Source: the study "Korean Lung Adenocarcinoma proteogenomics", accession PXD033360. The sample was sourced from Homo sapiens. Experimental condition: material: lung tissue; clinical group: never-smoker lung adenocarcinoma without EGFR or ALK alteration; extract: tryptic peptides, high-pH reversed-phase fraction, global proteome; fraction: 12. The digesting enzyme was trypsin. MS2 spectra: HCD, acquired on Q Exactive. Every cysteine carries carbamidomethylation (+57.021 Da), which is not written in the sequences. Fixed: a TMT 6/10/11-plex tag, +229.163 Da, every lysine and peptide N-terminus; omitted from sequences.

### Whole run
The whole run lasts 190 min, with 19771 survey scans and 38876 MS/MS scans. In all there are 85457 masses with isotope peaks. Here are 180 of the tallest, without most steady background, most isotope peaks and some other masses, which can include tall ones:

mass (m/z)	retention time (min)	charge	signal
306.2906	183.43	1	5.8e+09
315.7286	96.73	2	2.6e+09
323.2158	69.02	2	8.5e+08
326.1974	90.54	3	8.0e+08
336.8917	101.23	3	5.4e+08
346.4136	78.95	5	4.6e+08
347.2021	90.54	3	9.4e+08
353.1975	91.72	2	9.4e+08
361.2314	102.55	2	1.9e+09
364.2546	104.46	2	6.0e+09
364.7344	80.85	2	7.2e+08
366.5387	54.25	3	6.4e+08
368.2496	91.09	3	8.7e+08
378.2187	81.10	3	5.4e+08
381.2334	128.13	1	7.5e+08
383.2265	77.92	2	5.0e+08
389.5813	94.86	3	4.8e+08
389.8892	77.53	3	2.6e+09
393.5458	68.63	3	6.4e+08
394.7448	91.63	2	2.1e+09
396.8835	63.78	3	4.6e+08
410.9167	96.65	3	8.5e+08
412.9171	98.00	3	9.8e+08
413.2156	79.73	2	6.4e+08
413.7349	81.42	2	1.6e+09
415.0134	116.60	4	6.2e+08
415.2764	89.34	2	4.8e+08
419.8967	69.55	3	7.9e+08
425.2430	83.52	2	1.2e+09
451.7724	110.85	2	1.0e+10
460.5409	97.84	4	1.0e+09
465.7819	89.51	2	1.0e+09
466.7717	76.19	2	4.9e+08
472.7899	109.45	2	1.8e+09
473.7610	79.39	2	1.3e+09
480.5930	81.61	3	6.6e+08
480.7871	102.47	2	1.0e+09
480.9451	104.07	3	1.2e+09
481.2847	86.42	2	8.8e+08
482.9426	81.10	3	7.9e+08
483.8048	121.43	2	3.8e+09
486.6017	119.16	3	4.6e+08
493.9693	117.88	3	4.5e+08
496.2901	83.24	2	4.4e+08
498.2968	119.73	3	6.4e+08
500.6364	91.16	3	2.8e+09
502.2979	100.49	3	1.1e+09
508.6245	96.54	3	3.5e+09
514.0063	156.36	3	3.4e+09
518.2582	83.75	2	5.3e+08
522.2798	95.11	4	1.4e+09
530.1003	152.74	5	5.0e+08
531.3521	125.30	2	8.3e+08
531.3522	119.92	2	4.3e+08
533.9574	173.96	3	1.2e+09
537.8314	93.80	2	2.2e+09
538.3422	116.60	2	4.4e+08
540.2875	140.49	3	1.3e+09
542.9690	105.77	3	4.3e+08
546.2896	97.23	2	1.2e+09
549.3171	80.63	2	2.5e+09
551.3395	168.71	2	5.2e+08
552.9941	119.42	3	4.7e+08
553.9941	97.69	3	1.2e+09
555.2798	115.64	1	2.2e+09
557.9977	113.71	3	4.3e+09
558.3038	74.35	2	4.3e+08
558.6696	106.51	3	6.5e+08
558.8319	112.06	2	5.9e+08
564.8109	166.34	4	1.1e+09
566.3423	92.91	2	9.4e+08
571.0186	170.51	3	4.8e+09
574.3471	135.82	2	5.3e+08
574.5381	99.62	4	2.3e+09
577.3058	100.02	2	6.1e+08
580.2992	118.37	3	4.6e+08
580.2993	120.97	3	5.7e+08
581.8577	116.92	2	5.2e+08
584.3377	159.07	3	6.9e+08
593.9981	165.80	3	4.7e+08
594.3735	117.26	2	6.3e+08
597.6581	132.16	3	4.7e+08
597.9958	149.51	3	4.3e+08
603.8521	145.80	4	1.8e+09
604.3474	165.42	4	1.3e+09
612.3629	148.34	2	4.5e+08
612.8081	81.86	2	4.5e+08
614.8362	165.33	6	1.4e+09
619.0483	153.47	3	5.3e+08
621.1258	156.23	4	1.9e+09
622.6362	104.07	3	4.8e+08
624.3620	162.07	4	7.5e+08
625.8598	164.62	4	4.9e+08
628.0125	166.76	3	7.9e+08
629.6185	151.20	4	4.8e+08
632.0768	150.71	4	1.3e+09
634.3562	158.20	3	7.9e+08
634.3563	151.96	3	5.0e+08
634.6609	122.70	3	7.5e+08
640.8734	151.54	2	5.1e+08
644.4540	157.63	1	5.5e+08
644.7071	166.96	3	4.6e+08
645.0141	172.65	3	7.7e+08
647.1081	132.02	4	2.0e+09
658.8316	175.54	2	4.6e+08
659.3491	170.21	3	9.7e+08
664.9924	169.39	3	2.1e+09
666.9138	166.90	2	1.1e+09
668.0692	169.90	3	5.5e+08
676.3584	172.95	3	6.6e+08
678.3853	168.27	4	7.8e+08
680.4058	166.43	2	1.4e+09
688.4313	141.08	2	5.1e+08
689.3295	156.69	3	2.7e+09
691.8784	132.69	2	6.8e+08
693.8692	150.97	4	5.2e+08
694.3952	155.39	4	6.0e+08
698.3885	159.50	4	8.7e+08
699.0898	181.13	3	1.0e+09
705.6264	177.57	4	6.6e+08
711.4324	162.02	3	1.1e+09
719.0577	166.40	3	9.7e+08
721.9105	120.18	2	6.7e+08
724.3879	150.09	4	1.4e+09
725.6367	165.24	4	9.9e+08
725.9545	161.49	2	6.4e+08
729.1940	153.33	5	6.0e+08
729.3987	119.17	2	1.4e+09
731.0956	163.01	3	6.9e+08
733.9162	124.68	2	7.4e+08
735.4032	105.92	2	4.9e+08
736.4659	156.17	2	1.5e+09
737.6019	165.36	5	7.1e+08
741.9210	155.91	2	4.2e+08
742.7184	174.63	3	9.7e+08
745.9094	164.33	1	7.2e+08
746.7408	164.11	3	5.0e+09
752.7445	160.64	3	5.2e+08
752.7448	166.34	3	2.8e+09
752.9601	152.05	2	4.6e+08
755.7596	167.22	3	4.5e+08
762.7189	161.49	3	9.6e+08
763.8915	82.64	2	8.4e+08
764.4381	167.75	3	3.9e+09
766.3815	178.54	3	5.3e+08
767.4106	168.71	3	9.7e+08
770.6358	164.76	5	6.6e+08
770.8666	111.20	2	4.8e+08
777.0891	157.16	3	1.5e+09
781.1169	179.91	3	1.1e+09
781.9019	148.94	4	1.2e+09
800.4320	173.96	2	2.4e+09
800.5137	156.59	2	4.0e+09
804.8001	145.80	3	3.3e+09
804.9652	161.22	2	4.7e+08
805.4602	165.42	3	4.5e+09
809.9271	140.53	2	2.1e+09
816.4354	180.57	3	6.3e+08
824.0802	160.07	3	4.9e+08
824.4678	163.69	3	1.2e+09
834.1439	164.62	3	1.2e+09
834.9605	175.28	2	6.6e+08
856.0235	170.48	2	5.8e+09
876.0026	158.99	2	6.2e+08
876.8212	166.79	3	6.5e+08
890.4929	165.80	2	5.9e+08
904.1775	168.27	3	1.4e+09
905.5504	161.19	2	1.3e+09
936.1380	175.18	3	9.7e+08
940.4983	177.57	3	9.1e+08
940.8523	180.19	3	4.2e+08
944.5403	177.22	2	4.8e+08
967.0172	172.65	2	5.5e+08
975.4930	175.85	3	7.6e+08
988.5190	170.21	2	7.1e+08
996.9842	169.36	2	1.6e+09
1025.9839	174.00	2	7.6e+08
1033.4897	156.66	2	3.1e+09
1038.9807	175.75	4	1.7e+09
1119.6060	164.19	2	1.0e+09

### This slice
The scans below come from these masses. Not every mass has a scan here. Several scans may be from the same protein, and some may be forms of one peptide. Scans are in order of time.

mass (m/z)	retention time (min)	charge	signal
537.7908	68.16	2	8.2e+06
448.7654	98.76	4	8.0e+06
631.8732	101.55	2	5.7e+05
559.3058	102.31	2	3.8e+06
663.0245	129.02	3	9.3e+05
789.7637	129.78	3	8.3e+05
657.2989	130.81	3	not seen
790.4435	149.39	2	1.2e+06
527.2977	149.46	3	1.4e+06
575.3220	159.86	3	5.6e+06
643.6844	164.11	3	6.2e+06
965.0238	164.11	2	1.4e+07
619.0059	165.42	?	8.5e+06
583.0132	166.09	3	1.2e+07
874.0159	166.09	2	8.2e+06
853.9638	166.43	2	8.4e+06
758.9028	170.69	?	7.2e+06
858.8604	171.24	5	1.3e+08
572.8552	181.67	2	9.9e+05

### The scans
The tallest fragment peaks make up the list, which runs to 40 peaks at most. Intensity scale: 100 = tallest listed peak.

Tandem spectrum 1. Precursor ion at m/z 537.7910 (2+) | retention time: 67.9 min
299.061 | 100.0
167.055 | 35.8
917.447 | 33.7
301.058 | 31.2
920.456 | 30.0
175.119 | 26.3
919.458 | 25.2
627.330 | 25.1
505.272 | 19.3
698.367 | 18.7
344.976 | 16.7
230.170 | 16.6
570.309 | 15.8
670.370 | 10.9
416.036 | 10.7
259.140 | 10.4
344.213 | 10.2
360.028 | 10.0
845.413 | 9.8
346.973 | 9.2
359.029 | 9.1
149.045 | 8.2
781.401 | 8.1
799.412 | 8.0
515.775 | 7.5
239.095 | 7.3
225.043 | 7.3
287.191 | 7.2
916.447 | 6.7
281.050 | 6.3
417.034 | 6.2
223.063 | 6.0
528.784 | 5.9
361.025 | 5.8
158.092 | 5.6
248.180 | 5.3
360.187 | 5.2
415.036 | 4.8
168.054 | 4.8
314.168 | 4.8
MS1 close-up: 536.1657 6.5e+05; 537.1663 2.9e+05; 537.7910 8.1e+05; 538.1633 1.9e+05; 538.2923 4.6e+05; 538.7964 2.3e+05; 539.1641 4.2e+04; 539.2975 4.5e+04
Sequences that fit:
1. GGPEGATTR - confident
Source protein: Bifunctional epoxide hydrolase 2 (EPHX2, P34913)
Fragment ions: 175.119 y(1), 627.330 b(5), 505.272 y(5), 698.367 b(6), 230.170 whole tag, 570.309 b(4), 670.370 a(6), 259.140 y(2)-NH3, 344.213 b(2), 781.401 b(7)-H2O, 799.412 b(7), 287.191 b(1), 528.784 p-H2O^2, 158.092 y(1)-NH3, 360.187 y(3)-NH3

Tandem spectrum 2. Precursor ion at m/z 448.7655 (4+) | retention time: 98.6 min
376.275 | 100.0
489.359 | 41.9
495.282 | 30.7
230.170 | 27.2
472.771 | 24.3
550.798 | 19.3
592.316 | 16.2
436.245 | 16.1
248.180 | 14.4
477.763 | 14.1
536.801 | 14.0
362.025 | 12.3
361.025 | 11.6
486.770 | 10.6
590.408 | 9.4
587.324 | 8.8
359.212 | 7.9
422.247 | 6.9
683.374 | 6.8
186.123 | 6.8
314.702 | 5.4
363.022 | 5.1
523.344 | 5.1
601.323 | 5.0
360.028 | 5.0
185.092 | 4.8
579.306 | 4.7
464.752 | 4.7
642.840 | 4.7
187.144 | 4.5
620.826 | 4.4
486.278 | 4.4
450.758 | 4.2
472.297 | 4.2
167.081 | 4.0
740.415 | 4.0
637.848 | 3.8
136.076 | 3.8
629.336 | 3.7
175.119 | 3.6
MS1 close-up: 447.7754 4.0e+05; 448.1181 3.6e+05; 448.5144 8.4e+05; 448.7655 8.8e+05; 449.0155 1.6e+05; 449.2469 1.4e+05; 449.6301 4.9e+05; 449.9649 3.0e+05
Sequences that fit:
1. ELRENTQTTIK with an M+1 precursor - confident
Source protein: Heterogeneous nuclear ribonucleoprotein K (HNRNPK, P61978)
Fragment ions: 376.275 y(1), 489.359 y(2), 230.170 whole tag, 550.798 b(7)^2, 592.316 b(8)-H2O^2, 436.245 b(5)^2, 477.763 b(6)-H2O^2, 486.770 b(6)^2, 590.408 y(3), 359.212 b(1), 314.702 b(3)^2, 601.323 b(8)^2, 642.840 b(9)-H2O^2, 472.297 b(2), 740.415 b(4)-NH3

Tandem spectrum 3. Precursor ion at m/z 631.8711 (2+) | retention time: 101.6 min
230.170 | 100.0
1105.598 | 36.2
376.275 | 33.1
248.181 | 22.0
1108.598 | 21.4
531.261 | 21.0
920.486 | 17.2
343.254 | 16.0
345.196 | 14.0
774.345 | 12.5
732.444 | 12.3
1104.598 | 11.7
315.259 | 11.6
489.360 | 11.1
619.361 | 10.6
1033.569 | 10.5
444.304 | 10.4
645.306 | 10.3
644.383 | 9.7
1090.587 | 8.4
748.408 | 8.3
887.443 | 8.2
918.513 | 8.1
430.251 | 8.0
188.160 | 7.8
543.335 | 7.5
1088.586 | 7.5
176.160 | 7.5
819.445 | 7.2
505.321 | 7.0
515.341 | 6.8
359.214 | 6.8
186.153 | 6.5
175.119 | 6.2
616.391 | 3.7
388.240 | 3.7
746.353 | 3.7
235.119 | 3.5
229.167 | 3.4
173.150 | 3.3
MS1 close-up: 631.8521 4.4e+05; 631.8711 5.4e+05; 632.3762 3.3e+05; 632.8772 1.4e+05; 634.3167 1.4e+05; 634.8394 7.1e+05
Sequences that fit:
1. LTAENEK - confident
Source protein: Serine/threonine-protein kinase MRCK beta (CDC42BPB, Q9Y5S2) (or a close relative)
Fragment ions: 230.170 whole tag, 376.275 y(1), 920.486 y(6), 343.254 b(1), 315.259 a(1), 619.361 y(3), 444.304 b(2), 644.383 b(4), 748.408 y(4), 819.445 y(5), 505.321 y(2), 515.341 b(3), 616.391 a(4)
Probably co-isolated: DADNELK [z=2] - 489.360 y(2), 531.261 b(3), 645.306 b(4), 732.444 y(4), 774.345 b(5), 918.513 y(6)

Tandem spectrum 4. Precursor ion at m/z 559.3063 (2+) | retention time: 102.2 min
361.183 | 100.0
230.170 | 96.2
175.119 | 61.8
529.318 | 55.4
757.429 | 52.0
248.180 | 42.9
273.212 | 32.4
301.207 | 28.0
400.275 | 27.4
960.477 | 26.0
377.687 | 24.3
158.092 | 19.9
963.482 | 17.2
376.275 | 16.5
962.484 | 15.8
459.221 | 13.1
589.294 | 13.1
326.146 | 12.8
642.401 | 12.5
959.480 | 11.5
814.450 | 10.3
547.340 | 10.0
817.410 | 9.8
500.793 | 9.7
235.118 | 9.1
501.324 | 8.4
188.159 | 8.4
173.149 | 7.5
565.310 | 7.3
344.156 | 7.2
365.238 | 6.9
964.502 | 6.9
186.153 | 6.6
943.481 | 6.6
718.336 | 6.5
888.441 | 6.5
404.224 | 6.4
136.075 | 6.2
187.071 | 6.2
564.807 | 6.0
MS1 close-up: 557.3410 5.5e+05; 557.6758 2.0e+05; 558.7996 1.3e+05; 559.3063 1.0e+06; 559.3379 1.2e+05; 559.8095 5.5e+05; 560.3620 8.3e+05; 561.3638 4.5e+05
Sequences that fit:
1. AVEIDGER - confident
Source protein: Ras-related protein Rab-33B (RAB33B, Q9H082)
Fragment ions: 361.183 y(3), 230.170 whole tag, 175.119 y(1), 529.318 b(3), 757.429 b(5), 273.212 a(1), 301.207 b(1), 400.275 b(2), 158.092 y(1)-NH3, 589.294 y(5), 642.401 b(4), 814.450 b(6), 817.410 y(7), 501.324 a(3), 344.156 y(3)-NH3, 718.336 y(6), 187.071 int. GE

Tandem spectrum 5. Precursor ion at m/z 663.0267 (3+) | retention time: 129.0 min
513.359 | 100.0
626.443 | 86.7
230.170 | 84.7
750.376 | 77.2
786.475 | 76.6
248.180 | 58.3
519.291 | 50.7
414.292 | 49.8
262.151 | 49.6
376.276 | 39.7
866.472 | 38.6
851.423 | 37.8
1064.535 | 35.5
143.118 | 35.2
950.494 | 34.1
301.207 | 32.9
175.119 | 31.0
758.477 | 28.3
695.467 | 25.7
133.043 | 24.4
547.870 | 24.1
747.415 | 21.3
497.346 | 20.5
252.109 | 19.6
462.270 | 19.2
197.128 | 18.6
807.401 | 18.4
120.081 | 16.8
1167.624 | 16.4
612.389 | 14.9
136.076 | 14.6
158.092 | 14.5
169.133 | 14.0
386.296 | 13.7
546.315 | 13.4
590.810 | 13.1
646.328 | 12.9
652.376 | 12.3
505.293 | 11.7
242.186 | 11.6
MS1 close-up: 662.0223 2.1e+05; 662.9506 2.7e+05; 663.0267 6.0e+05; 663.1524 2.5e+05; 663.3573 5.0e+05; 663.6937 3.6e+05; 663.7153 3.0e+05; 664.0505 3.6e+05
Sequences that fit:
1. AIVLCHNVTPVYESR - confident
Source protein: Probable phospholipid-transporting ATPase IIB (ATP9B, O43861)
Fragment ions: 513.359 b(3), 626.443 b(4), 230.170 whole tag, 750.376 y(6), 786.475 b(5), 519.291 b(7)^2, 414.292 b(2), 262.151 y(2), 851.423 y(7), 1064.535 y(9), 950.494 y(8), 301.207 b(1), 175.119 y(1), 758.477 a(5), 133.043 imm. C(cam), 252.109 int. HN, 462.270 b(6)^2, 197.128 int. PV, 136.076 imm. Y, 158.092 y(1)-NH3, 169.133 int. PV-CO, 386.296 a(2)

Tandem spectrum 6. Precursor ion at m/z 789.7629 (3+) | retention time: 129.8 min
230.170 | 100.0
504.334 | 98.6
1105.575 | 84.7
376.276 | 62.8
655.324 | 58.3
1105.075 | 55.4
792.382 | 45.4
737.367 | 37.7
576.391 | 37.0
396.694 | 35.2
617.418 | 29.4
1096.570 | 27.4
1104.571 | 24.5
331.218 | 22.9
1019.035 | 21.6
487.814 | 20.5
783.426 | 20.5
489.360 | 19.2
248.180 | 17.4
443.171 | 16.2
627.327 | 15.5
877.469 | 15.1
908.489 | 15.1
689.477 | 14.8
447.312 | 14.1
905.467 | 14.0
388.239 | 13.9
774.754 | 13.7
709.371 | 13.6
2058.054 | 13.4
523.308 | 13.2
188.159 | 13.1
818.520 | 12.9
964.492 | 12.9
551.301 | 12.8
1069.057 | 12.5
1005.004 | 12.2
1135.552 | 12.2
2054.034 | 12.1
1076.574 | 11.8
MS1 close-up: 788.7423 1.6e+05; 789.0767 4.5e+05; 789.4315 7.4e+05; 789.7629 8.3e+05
Sequences that fit:
1. TGYGELNGNAGEREISLK with an M+1 precursor - confident
Source protein: FMR1-interacting protein NUFIP2 (NUFIP2, Q7Z417)
Fragment ions: 230.170 whole tag, 376.276 y(1), 737.367 b(5), 576.391 y(3), 331.218 b(1), 487.814 y(6)^2, 783.426 p-H2O^3, 489.360 y(2), 908.489 y(15)^2, 689.477 y(4), 388.239 b(2), 709.371 a(5), 523.308 a(3), 818.520 y(5), 964.492 b(7), 551.301 b(3), 1135.552 b(9)

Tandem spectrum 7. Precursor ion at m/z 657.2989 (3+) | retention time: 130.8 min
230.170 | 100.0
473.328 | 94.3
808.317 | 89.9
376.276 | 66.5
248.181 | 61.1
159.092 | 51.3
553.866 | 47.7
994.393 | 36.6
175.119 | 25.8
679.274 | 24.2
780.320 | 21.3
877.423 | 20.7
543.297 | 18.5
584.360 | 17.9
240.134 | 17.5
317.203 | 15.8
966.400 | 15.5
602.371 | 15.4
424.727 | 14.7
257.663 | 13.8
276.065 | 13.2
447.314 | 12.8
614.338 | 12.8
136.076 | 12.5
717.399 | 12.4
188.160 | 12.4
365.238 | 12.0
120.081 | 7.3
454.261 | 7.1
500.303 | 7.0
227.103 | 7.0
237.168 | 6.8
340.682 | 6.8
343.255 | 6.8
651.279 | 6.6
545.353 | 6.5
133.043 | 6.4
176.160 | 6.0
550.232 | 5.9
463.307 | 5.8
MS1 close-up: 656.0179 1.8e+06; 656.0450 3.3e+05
Sequences that fit:
1. CCEEWVCDEPK - confident
Source protein: CCN family member 2 (CCN2, P29279)
Fragment ions: 230.170 whole tag, 473.328 y(2), 808.317 b(4), 376.276 y(1), 159.092 imm. W, 994.393 b(5), 679.274 b(3), 780.320 a(4), 877.423 y(5), 584.360 y(3)-H2O, 966.400 a(5), 602.371 y(3), 276.065 int. CD, 717.399 y(4), 227.103 int. EP, 237.168 y(2)^2, 651.279 a(3), 133.043 imm. C(cam), 550.232 b(2)

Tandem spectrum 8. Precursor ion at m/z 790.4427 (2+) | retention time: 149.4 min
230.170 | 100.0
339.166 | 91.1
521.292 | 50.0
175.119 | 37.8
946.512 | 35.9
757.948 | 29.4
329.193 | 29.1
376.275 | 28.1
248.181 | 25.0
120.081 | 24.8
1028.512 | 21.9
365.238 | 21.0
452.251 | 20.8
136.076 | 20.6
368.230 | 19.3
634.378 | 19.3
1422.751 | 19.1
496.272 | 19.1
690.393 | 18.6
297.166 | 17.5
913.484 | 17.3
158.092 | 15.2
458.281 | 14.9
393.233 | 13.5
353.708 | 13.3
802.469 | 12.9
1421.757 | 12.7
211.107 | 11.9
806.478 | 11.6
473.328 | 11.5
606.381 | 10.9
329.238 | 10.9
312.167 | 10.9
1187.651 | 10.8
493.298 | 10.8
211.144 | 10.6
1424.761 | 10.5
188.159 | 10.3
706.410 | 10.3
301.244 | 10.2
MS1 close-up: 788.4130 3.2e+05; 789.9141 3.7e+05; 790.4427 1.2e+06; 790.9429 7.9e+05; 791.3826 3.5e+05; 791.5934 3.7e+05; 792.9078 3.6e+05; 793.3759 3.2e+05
Sequences that fit:
1. YQIPALAQAGYR - fairly confident
Source protein: Bifunctional epoxide hydrolase 2 (EPHX2, P34913)
Fragment ions: 230.170 whole tag, 521.292 b(2), 175.119 y(1), 946.512 y(9), 365.238 a(1), 136.076 imm. Y, 634.378 b(3), 158.092 y(1)-NH3, 393.233 b(1), 802.469 b(5), 606.381 a(3), 1187.651 y(11), 493.298 a(2)

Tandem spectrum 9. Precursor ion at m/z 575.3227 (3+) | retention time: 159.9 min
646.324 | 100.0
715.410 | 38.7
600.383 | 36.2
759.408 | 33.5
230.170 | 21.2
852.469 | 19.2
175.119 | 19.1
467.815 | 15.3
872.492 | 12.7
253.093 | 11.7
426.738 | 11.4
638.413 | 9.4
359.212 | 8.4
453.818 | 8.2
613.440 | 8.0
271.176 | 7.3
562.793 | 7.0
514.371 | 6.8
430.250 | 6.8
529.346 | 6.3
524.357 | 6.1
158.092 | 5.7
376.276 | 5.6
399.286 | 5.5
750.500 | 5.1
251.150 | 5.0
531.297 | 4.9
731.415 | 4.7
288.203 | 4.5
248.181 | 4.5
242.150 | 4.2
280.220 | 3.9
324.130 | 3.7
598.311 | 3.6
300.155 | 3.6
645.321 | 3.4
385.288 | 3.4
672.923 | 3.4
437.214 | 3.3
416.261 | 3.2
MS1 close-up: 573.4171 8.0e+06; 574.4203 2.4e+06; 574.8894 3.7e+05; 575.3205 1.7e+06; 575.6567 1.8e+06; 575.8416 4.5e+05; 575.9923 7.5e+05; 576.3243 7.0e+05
Sequences that fit:
1. EATDLLHDALQIR - confident
Source protein: Kinesin light chain 3 (KLC3, Q6P597)
Fragment ions: 646.324 b(4), 715.410 y(6), 600.383 y(5), 759.408 b(5), 230.170 whole tag, 852.469 y(7), 175.119 y(1), 872.492 b(6), 253.093 int. HD, 426.738 y(7)^2, 359.212 b(1), 271.176 y(2)-NH3, 562.793 b(8)^2, 430.250 b(2), 529.346 y(4), 158.092 y(1)-NH3, 251.150 int. LH, 531.297 b(3), 731.415 a(5), 288.203 y(2), 242.150 int. LQ, 324.130 int. HDA, 598.311 b(9)^2, 300.155 int. DAL, 437.214 int. LHDA, 416.261 y(3)

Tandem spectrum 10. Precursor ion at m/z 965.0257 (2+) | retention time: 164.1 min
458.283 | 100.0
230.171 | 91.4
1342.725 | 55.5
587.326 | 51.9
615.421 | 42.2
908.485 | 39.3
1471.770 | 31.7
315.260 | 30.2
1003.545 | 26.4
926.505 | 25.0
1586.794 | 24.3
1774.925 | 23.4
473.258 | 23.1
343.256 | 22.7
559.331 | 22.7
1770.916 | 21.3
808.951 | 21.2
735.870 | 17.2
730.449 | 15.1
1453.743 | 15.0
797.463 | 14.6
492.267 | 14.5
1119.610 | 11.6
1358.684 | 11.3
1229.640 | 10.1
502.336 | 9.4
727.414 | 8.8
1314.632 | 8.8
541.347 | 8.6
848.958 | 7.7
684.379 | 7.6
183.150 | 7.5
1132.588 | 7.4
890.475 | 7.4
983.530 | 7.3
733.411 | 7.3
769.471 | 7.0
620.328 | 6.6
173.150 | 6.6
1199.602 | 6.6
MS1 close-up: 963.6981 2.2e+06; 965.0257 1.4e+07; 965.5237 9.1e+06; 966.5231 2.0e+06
Sequences that fit:
1. IDEPLEGSEDRIITI - confident
Source protein: Heterogeneous nuclear ribonucleoprotein K (HNRNPK, P61978)
Fragment ions: 458.283 b(2), 230.171 whole tag, 1342.725 y(12), 587.326 b(3), 615.421 y(5), 1471.770 y(13), 315.260 a(1), 1003.545 y(9), 926.505 b(6), 1586.794 y(14), 343.256 b(1), 559.331 a(3), 735.870 b(11)^2, 730.449 y(6), 797.463 b(5), 1314.632 b(10), 848.958 b(13)^2, 684.379 b(4), 1132.588 y(10), 890.475 b(14)-H2O^2, 983.530 b(7), 769.471 a(5), 1199.602 b(9)

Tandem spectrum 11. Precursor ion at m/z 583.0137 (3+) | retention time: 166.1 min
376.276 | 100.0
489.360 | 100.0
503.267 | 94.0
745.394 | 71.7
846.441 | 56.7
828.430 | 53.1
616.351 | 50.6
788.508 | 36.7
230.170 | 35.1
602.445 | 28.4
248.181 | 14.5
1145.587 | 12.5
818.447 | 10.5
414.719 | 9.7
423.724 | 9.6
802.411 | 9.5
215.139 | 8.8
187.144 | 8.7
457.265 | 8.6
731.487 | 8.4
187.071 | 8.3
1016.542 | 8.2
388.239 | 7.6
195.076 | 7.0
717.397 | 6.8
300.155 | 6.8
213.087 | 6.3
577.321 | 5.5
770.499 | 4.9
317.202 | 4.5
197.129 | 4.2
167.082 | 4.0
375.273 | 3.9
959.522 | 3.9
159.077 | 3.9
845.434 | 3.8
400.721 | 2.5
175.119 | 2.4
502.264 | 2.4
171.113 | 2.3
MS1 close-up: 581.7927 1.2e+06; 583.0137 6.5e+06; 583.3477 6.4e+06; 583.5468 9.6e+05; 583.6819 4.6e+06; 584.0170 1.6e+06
Sequences that fit:
1. SADIETIGEILK - confident
Source protein: Heterogeneous nuclear ribonucleoprotein K (HNRNPK, P61978)
Fragment ions: 376.276 y(1), 489.360 y(2), 503.267 b(3), 745.394 b(5), 846.441 b(6), 828.430 b(6)-H2O, 616.351 b(4), 788.508 y(5), 230.170 whole tag, 602.445 y(3), 1145.587 b(9), 818.447 a(6), 215.139 int. TI, 187.144 int. TI-CO, 457.265 int. IETI, 731.487 y(4), 187.071 int. AD, 1016.542 b(8), 388.239 b(2), 717.397 a(5), 300.155 int. ADI, 770.499 y(5)-H2O, 317.202 b(1), 197.129 int. TI-H2O, 959.522 b(7), 159.077 int. AD-CO, 171.113 int. IG

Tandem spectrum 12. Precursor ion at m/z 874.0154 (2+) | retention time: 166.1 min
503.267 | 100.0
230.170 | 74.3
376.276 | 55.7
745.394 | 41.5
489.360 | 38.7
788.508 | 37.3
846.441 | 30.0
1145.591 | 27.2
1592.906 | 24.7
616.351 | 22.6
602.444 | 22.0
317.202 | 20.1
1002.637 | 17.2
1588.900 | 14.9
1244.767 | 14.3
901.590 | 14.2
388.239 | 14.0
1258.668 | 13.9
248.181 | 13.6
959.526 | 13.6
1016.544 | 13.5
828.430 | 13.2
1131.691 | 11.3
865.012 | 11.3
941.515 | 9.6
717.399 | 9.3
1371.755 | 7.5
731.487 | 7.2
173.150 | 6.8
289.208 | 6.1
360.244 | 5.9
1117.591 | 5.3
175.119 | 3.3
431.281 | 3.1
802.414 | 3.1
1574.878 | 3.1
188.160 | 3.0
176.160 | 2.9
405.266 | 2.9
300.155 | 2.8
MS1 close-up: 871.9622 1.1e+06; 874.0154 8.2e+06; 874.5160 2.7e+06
The same neutral mass as scan 11, in a different charge state and at about the same time. Recurring here: scan 11's b(7), b(8), b(9), y(1), y(2), y(3), y(4) and y(5).
Sequences that fit:
1. SADIETIGEILK - confident
Source protein: Heterogeneous nuclear ribonucleoprotein K (HNRNPK, P61978)
Fragment ions: 503.267 b(3), 230.170 whole tag, 376.276 y(1), 745.394 b(5), 489.360 y(2), 788.508 y(5), 846.441 b(6), 1145.591 b(9), 616.351 b(4), 602.444 y(3), 317.202 b(1), 1002.637 y(7), 1244.767 y(9), 901.590 y(6), 388.239 b(2), 1258.668 b(10), 959.526 b(7), 1016.544 b(8), 828.430 b(6)-H2O, 1131.691 y(8), 865.012 p-H2O^2, 941.515 b(7)-H2O, 717.399 a(5), 1371.755 b(11), 731.487 y(4), 289.208 a(1), 360.244 a(2), 1117.591 a(9), 300.155 int. ADI

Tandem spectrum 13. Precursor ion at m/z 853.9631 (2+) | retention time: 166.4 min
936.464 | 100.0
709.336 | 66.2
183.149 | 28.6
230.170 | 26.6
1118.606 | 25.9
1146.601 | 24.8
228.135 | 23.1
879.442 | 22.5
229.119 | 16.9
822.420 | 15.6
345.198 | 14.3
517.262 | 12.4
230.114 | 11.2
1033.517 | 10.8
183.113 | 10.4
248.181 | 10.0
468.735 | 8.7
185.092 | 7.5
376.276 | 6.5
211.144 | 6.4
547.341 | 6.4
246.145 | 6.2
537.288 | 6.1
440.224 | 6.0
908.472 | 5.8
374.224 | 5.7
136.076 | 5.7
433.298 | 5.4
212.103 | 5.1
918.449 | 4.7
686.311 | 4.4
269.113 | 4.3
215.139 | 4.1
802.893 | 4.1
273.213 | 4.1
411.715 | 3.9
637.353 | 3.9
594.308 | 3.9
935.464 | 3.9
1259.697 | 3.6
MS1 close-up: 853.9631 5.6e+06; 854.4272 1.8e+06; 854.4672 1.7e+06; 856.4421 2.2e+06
Sequences that fit:
1. GSYGDLGGPIITTQV - confident
Source protein: Heterogeneous nuclear ribonucleoprotein K (HNRNPK, P61978)
Fragment ions: 936.464 b(8), 709.336 b(5), 183.149 int. PI-CO, 230.170 whole tag, 1118.606 a(10), 1146.601 b(10), 228.135 y(2)-H2O, 879.442 b(7), 229.119 y(2)-NH3, 822.420 b(6), 230.114 int. TQ, 1033.517 b(9), 211.144 int. PI, 246.145 y(2), 537.288 b(3), 908.472 a(8), 374.224 b(2), 136.076 imm. Y, 212.103 int. GGP, 918.449 b(8)-H2O, 215.139 int. IT, 594.308 b(4)

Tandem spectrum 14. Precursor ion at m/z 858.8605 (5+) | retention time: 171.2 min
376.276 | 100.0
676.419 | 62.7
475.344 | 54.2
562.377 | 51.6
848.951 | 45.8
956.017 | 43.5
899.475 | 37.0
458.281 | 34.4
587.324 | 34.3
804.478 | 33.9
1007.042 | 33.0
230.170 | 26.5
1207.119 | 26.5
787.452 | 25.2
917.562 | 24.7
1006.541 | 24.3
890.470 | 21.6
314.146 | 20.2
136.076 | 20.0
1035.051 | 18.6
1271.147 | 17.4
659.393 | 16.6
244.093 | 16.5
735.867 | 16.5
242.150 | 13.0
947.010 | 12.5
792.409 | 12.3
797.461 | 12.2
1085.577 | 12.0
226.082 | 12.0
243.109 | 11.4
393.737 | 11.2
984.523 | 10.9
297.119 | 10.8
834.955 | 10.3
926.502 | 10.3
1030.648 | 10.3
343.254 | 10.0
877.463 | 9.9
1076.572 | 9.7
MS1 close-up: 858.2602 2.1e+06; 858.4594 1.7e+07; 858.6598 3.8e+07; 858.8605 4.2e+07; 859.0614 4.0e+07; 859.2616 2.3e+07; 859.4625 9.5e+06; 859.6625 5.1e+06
Sequences that fit:
1. IDEPLEGSEDRIITITGTQDQIQNAQYLLQNSVK with an M+2 precursor - fairly confident
Source protein: Heterogeneous nuclear ribonucleoprotein K (HNRNPK, P61978)
Fragment ions: 376.276 y(1), 676.419 y(4), 475.344 y(2), 562.377 y(3), 848.951 b(13)^2, 956.017 b(15)^2, 899.475 b(14)^2, 458.281 b(2), 587.324 b(3), 804.478 y(5), 1007.042 b(16)^2 iso1, 230.170 whole tag, 1207.119 b(20)^2, 787.452 y(5)-NH3, 917.562 y(6), 1006.541 b(16)^2, 890.470 b(14)-H2O^2, 314.146 int. QNA, 136.076 imm. Y, 1035.051 b(17)^2, 1271.147 b(21)^2, 659.393 y(4)-NH3, 244.093 int. QD, 735.867 b(11)^2, 242.150 int. QI, 947.010 b(15)-H2O^2, 792.409 b(12)^2, 797.461 b(5), 1085.577 b(18)^2, 243.109 int. QN, 393.737 y(5)-H2O^2, 926.502 b(6), 1030.648 y(7), 343.254 b(1), 1076.572 b(18)-H2O^2

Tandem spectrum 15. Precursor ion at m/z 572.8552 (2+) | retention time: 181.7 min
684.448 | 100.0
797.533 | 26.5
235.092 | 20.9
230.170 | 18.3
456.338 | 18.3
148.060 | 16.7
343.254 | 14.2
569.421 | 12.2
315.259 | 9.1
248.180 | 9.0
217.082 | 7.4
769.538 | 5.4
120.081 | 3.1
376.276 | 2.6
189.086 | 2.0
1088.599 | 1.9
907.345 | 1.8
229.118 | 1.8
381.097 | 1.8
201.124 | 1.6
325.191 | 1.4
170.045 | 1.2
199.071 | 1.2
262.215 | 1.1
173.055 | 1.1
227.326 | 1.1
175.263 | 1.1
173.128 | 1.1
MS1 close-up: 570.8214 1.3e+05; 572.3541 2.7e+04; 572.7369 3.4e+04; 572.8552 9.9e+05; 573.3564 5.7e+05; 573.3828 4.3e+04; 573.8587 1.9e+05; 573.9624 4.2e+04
Sequences that fit:
1. IILDLISE - fairly confident
2. LIIDILSE - doubtful
Leucine and isoleucine cannot be told apart here.
Source protein: Heterogeneous nuclear ribonucleoprotein K (HNRNPK, P61978) (or a close relative)
Fragment ions for the leading candidate: 684.448 b(4), 797.533 b(5), 235.092 y(2), 230.170 whole tag, 456.338 b(2), 148.060 y(1), 343.254 b(1), 569.421 b(3), 315.259 a(1), 217.082 y(2)-H2O, 769.538 a(5), 229.118 int. LD, 201.124 int. IS, 173.128 int. IS-CO

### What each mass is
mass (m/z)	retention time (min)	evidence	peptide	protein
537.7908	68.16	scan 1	GGPEGATTR	EPHX2
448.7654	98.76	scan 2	ELRENTQTTIK with an M+1 precursor	HNRNPK
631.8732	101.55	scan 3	LTAENEK	CDC42BPB (or a close relative)
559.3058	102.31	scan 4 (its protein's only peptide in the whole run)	AVEIDGER	RAB33B (rests on one peptide)
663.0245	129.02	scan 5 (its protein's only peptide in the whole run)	AIVLCHNVTPVYESR	ATP9B (rests on one peptide)
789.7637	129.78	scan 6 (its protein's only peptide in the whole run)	TGYGELNGNAGEREISLK with an M+1 precursor	NUFIP2 (rests on one peptide)
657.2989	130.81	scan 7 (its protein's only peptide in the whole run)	CCEEWVCDEPK	CCN2 (rests on one peptide)
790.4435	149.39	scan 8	YQIPALAQAGYR	EPHX2
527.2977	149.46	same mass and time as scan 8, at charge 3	YQIPALAQAGYR	EPHX2
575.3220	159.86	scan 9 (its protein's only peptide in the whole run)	EATDLLHDALQIR	KLC3 (rests on one peptide)
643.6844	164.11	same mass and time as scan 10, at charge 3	IDEPLEGSEDRIITI	HNRNPK
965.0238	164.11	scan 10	IDEPLEGSEDRIITI	HNRNPK
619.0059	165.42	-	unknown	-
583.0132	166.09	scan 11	SADIETIGEILK	HNRNPK
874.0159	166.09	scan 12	SADIETIGEILK	HNRNPK
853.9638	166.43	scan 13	GSYGDLGGPIITTQV	HNRNPK
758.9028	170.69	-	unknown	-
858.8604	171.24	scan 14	IDEPLEGSEDRIITITGTQDQIQNAQYLLQNSVK with an M+2 precursor	HNRNPK
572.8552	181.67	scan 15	IILDLISE	HNRNPK (or a close relative)

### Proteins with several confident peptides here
- Scans 1 and 8: 2 peptides of Bifunctional epoxide hydrolase 2 (EPHX2, P34913). These scans cover residues 44-52 and 276-287 of its 555 residues.
- Scans 2, 10, 11, 12, 13, 14 and 15: 6 peptides of Heterogeneous nuclear ribonucleoprotein K (HNRNPK, P61978). These scans cover residues 91-102, 169-179, 208-215, 378-392 and 423-456 of its 463 residues. 1 of the peptides could also come from a close relative.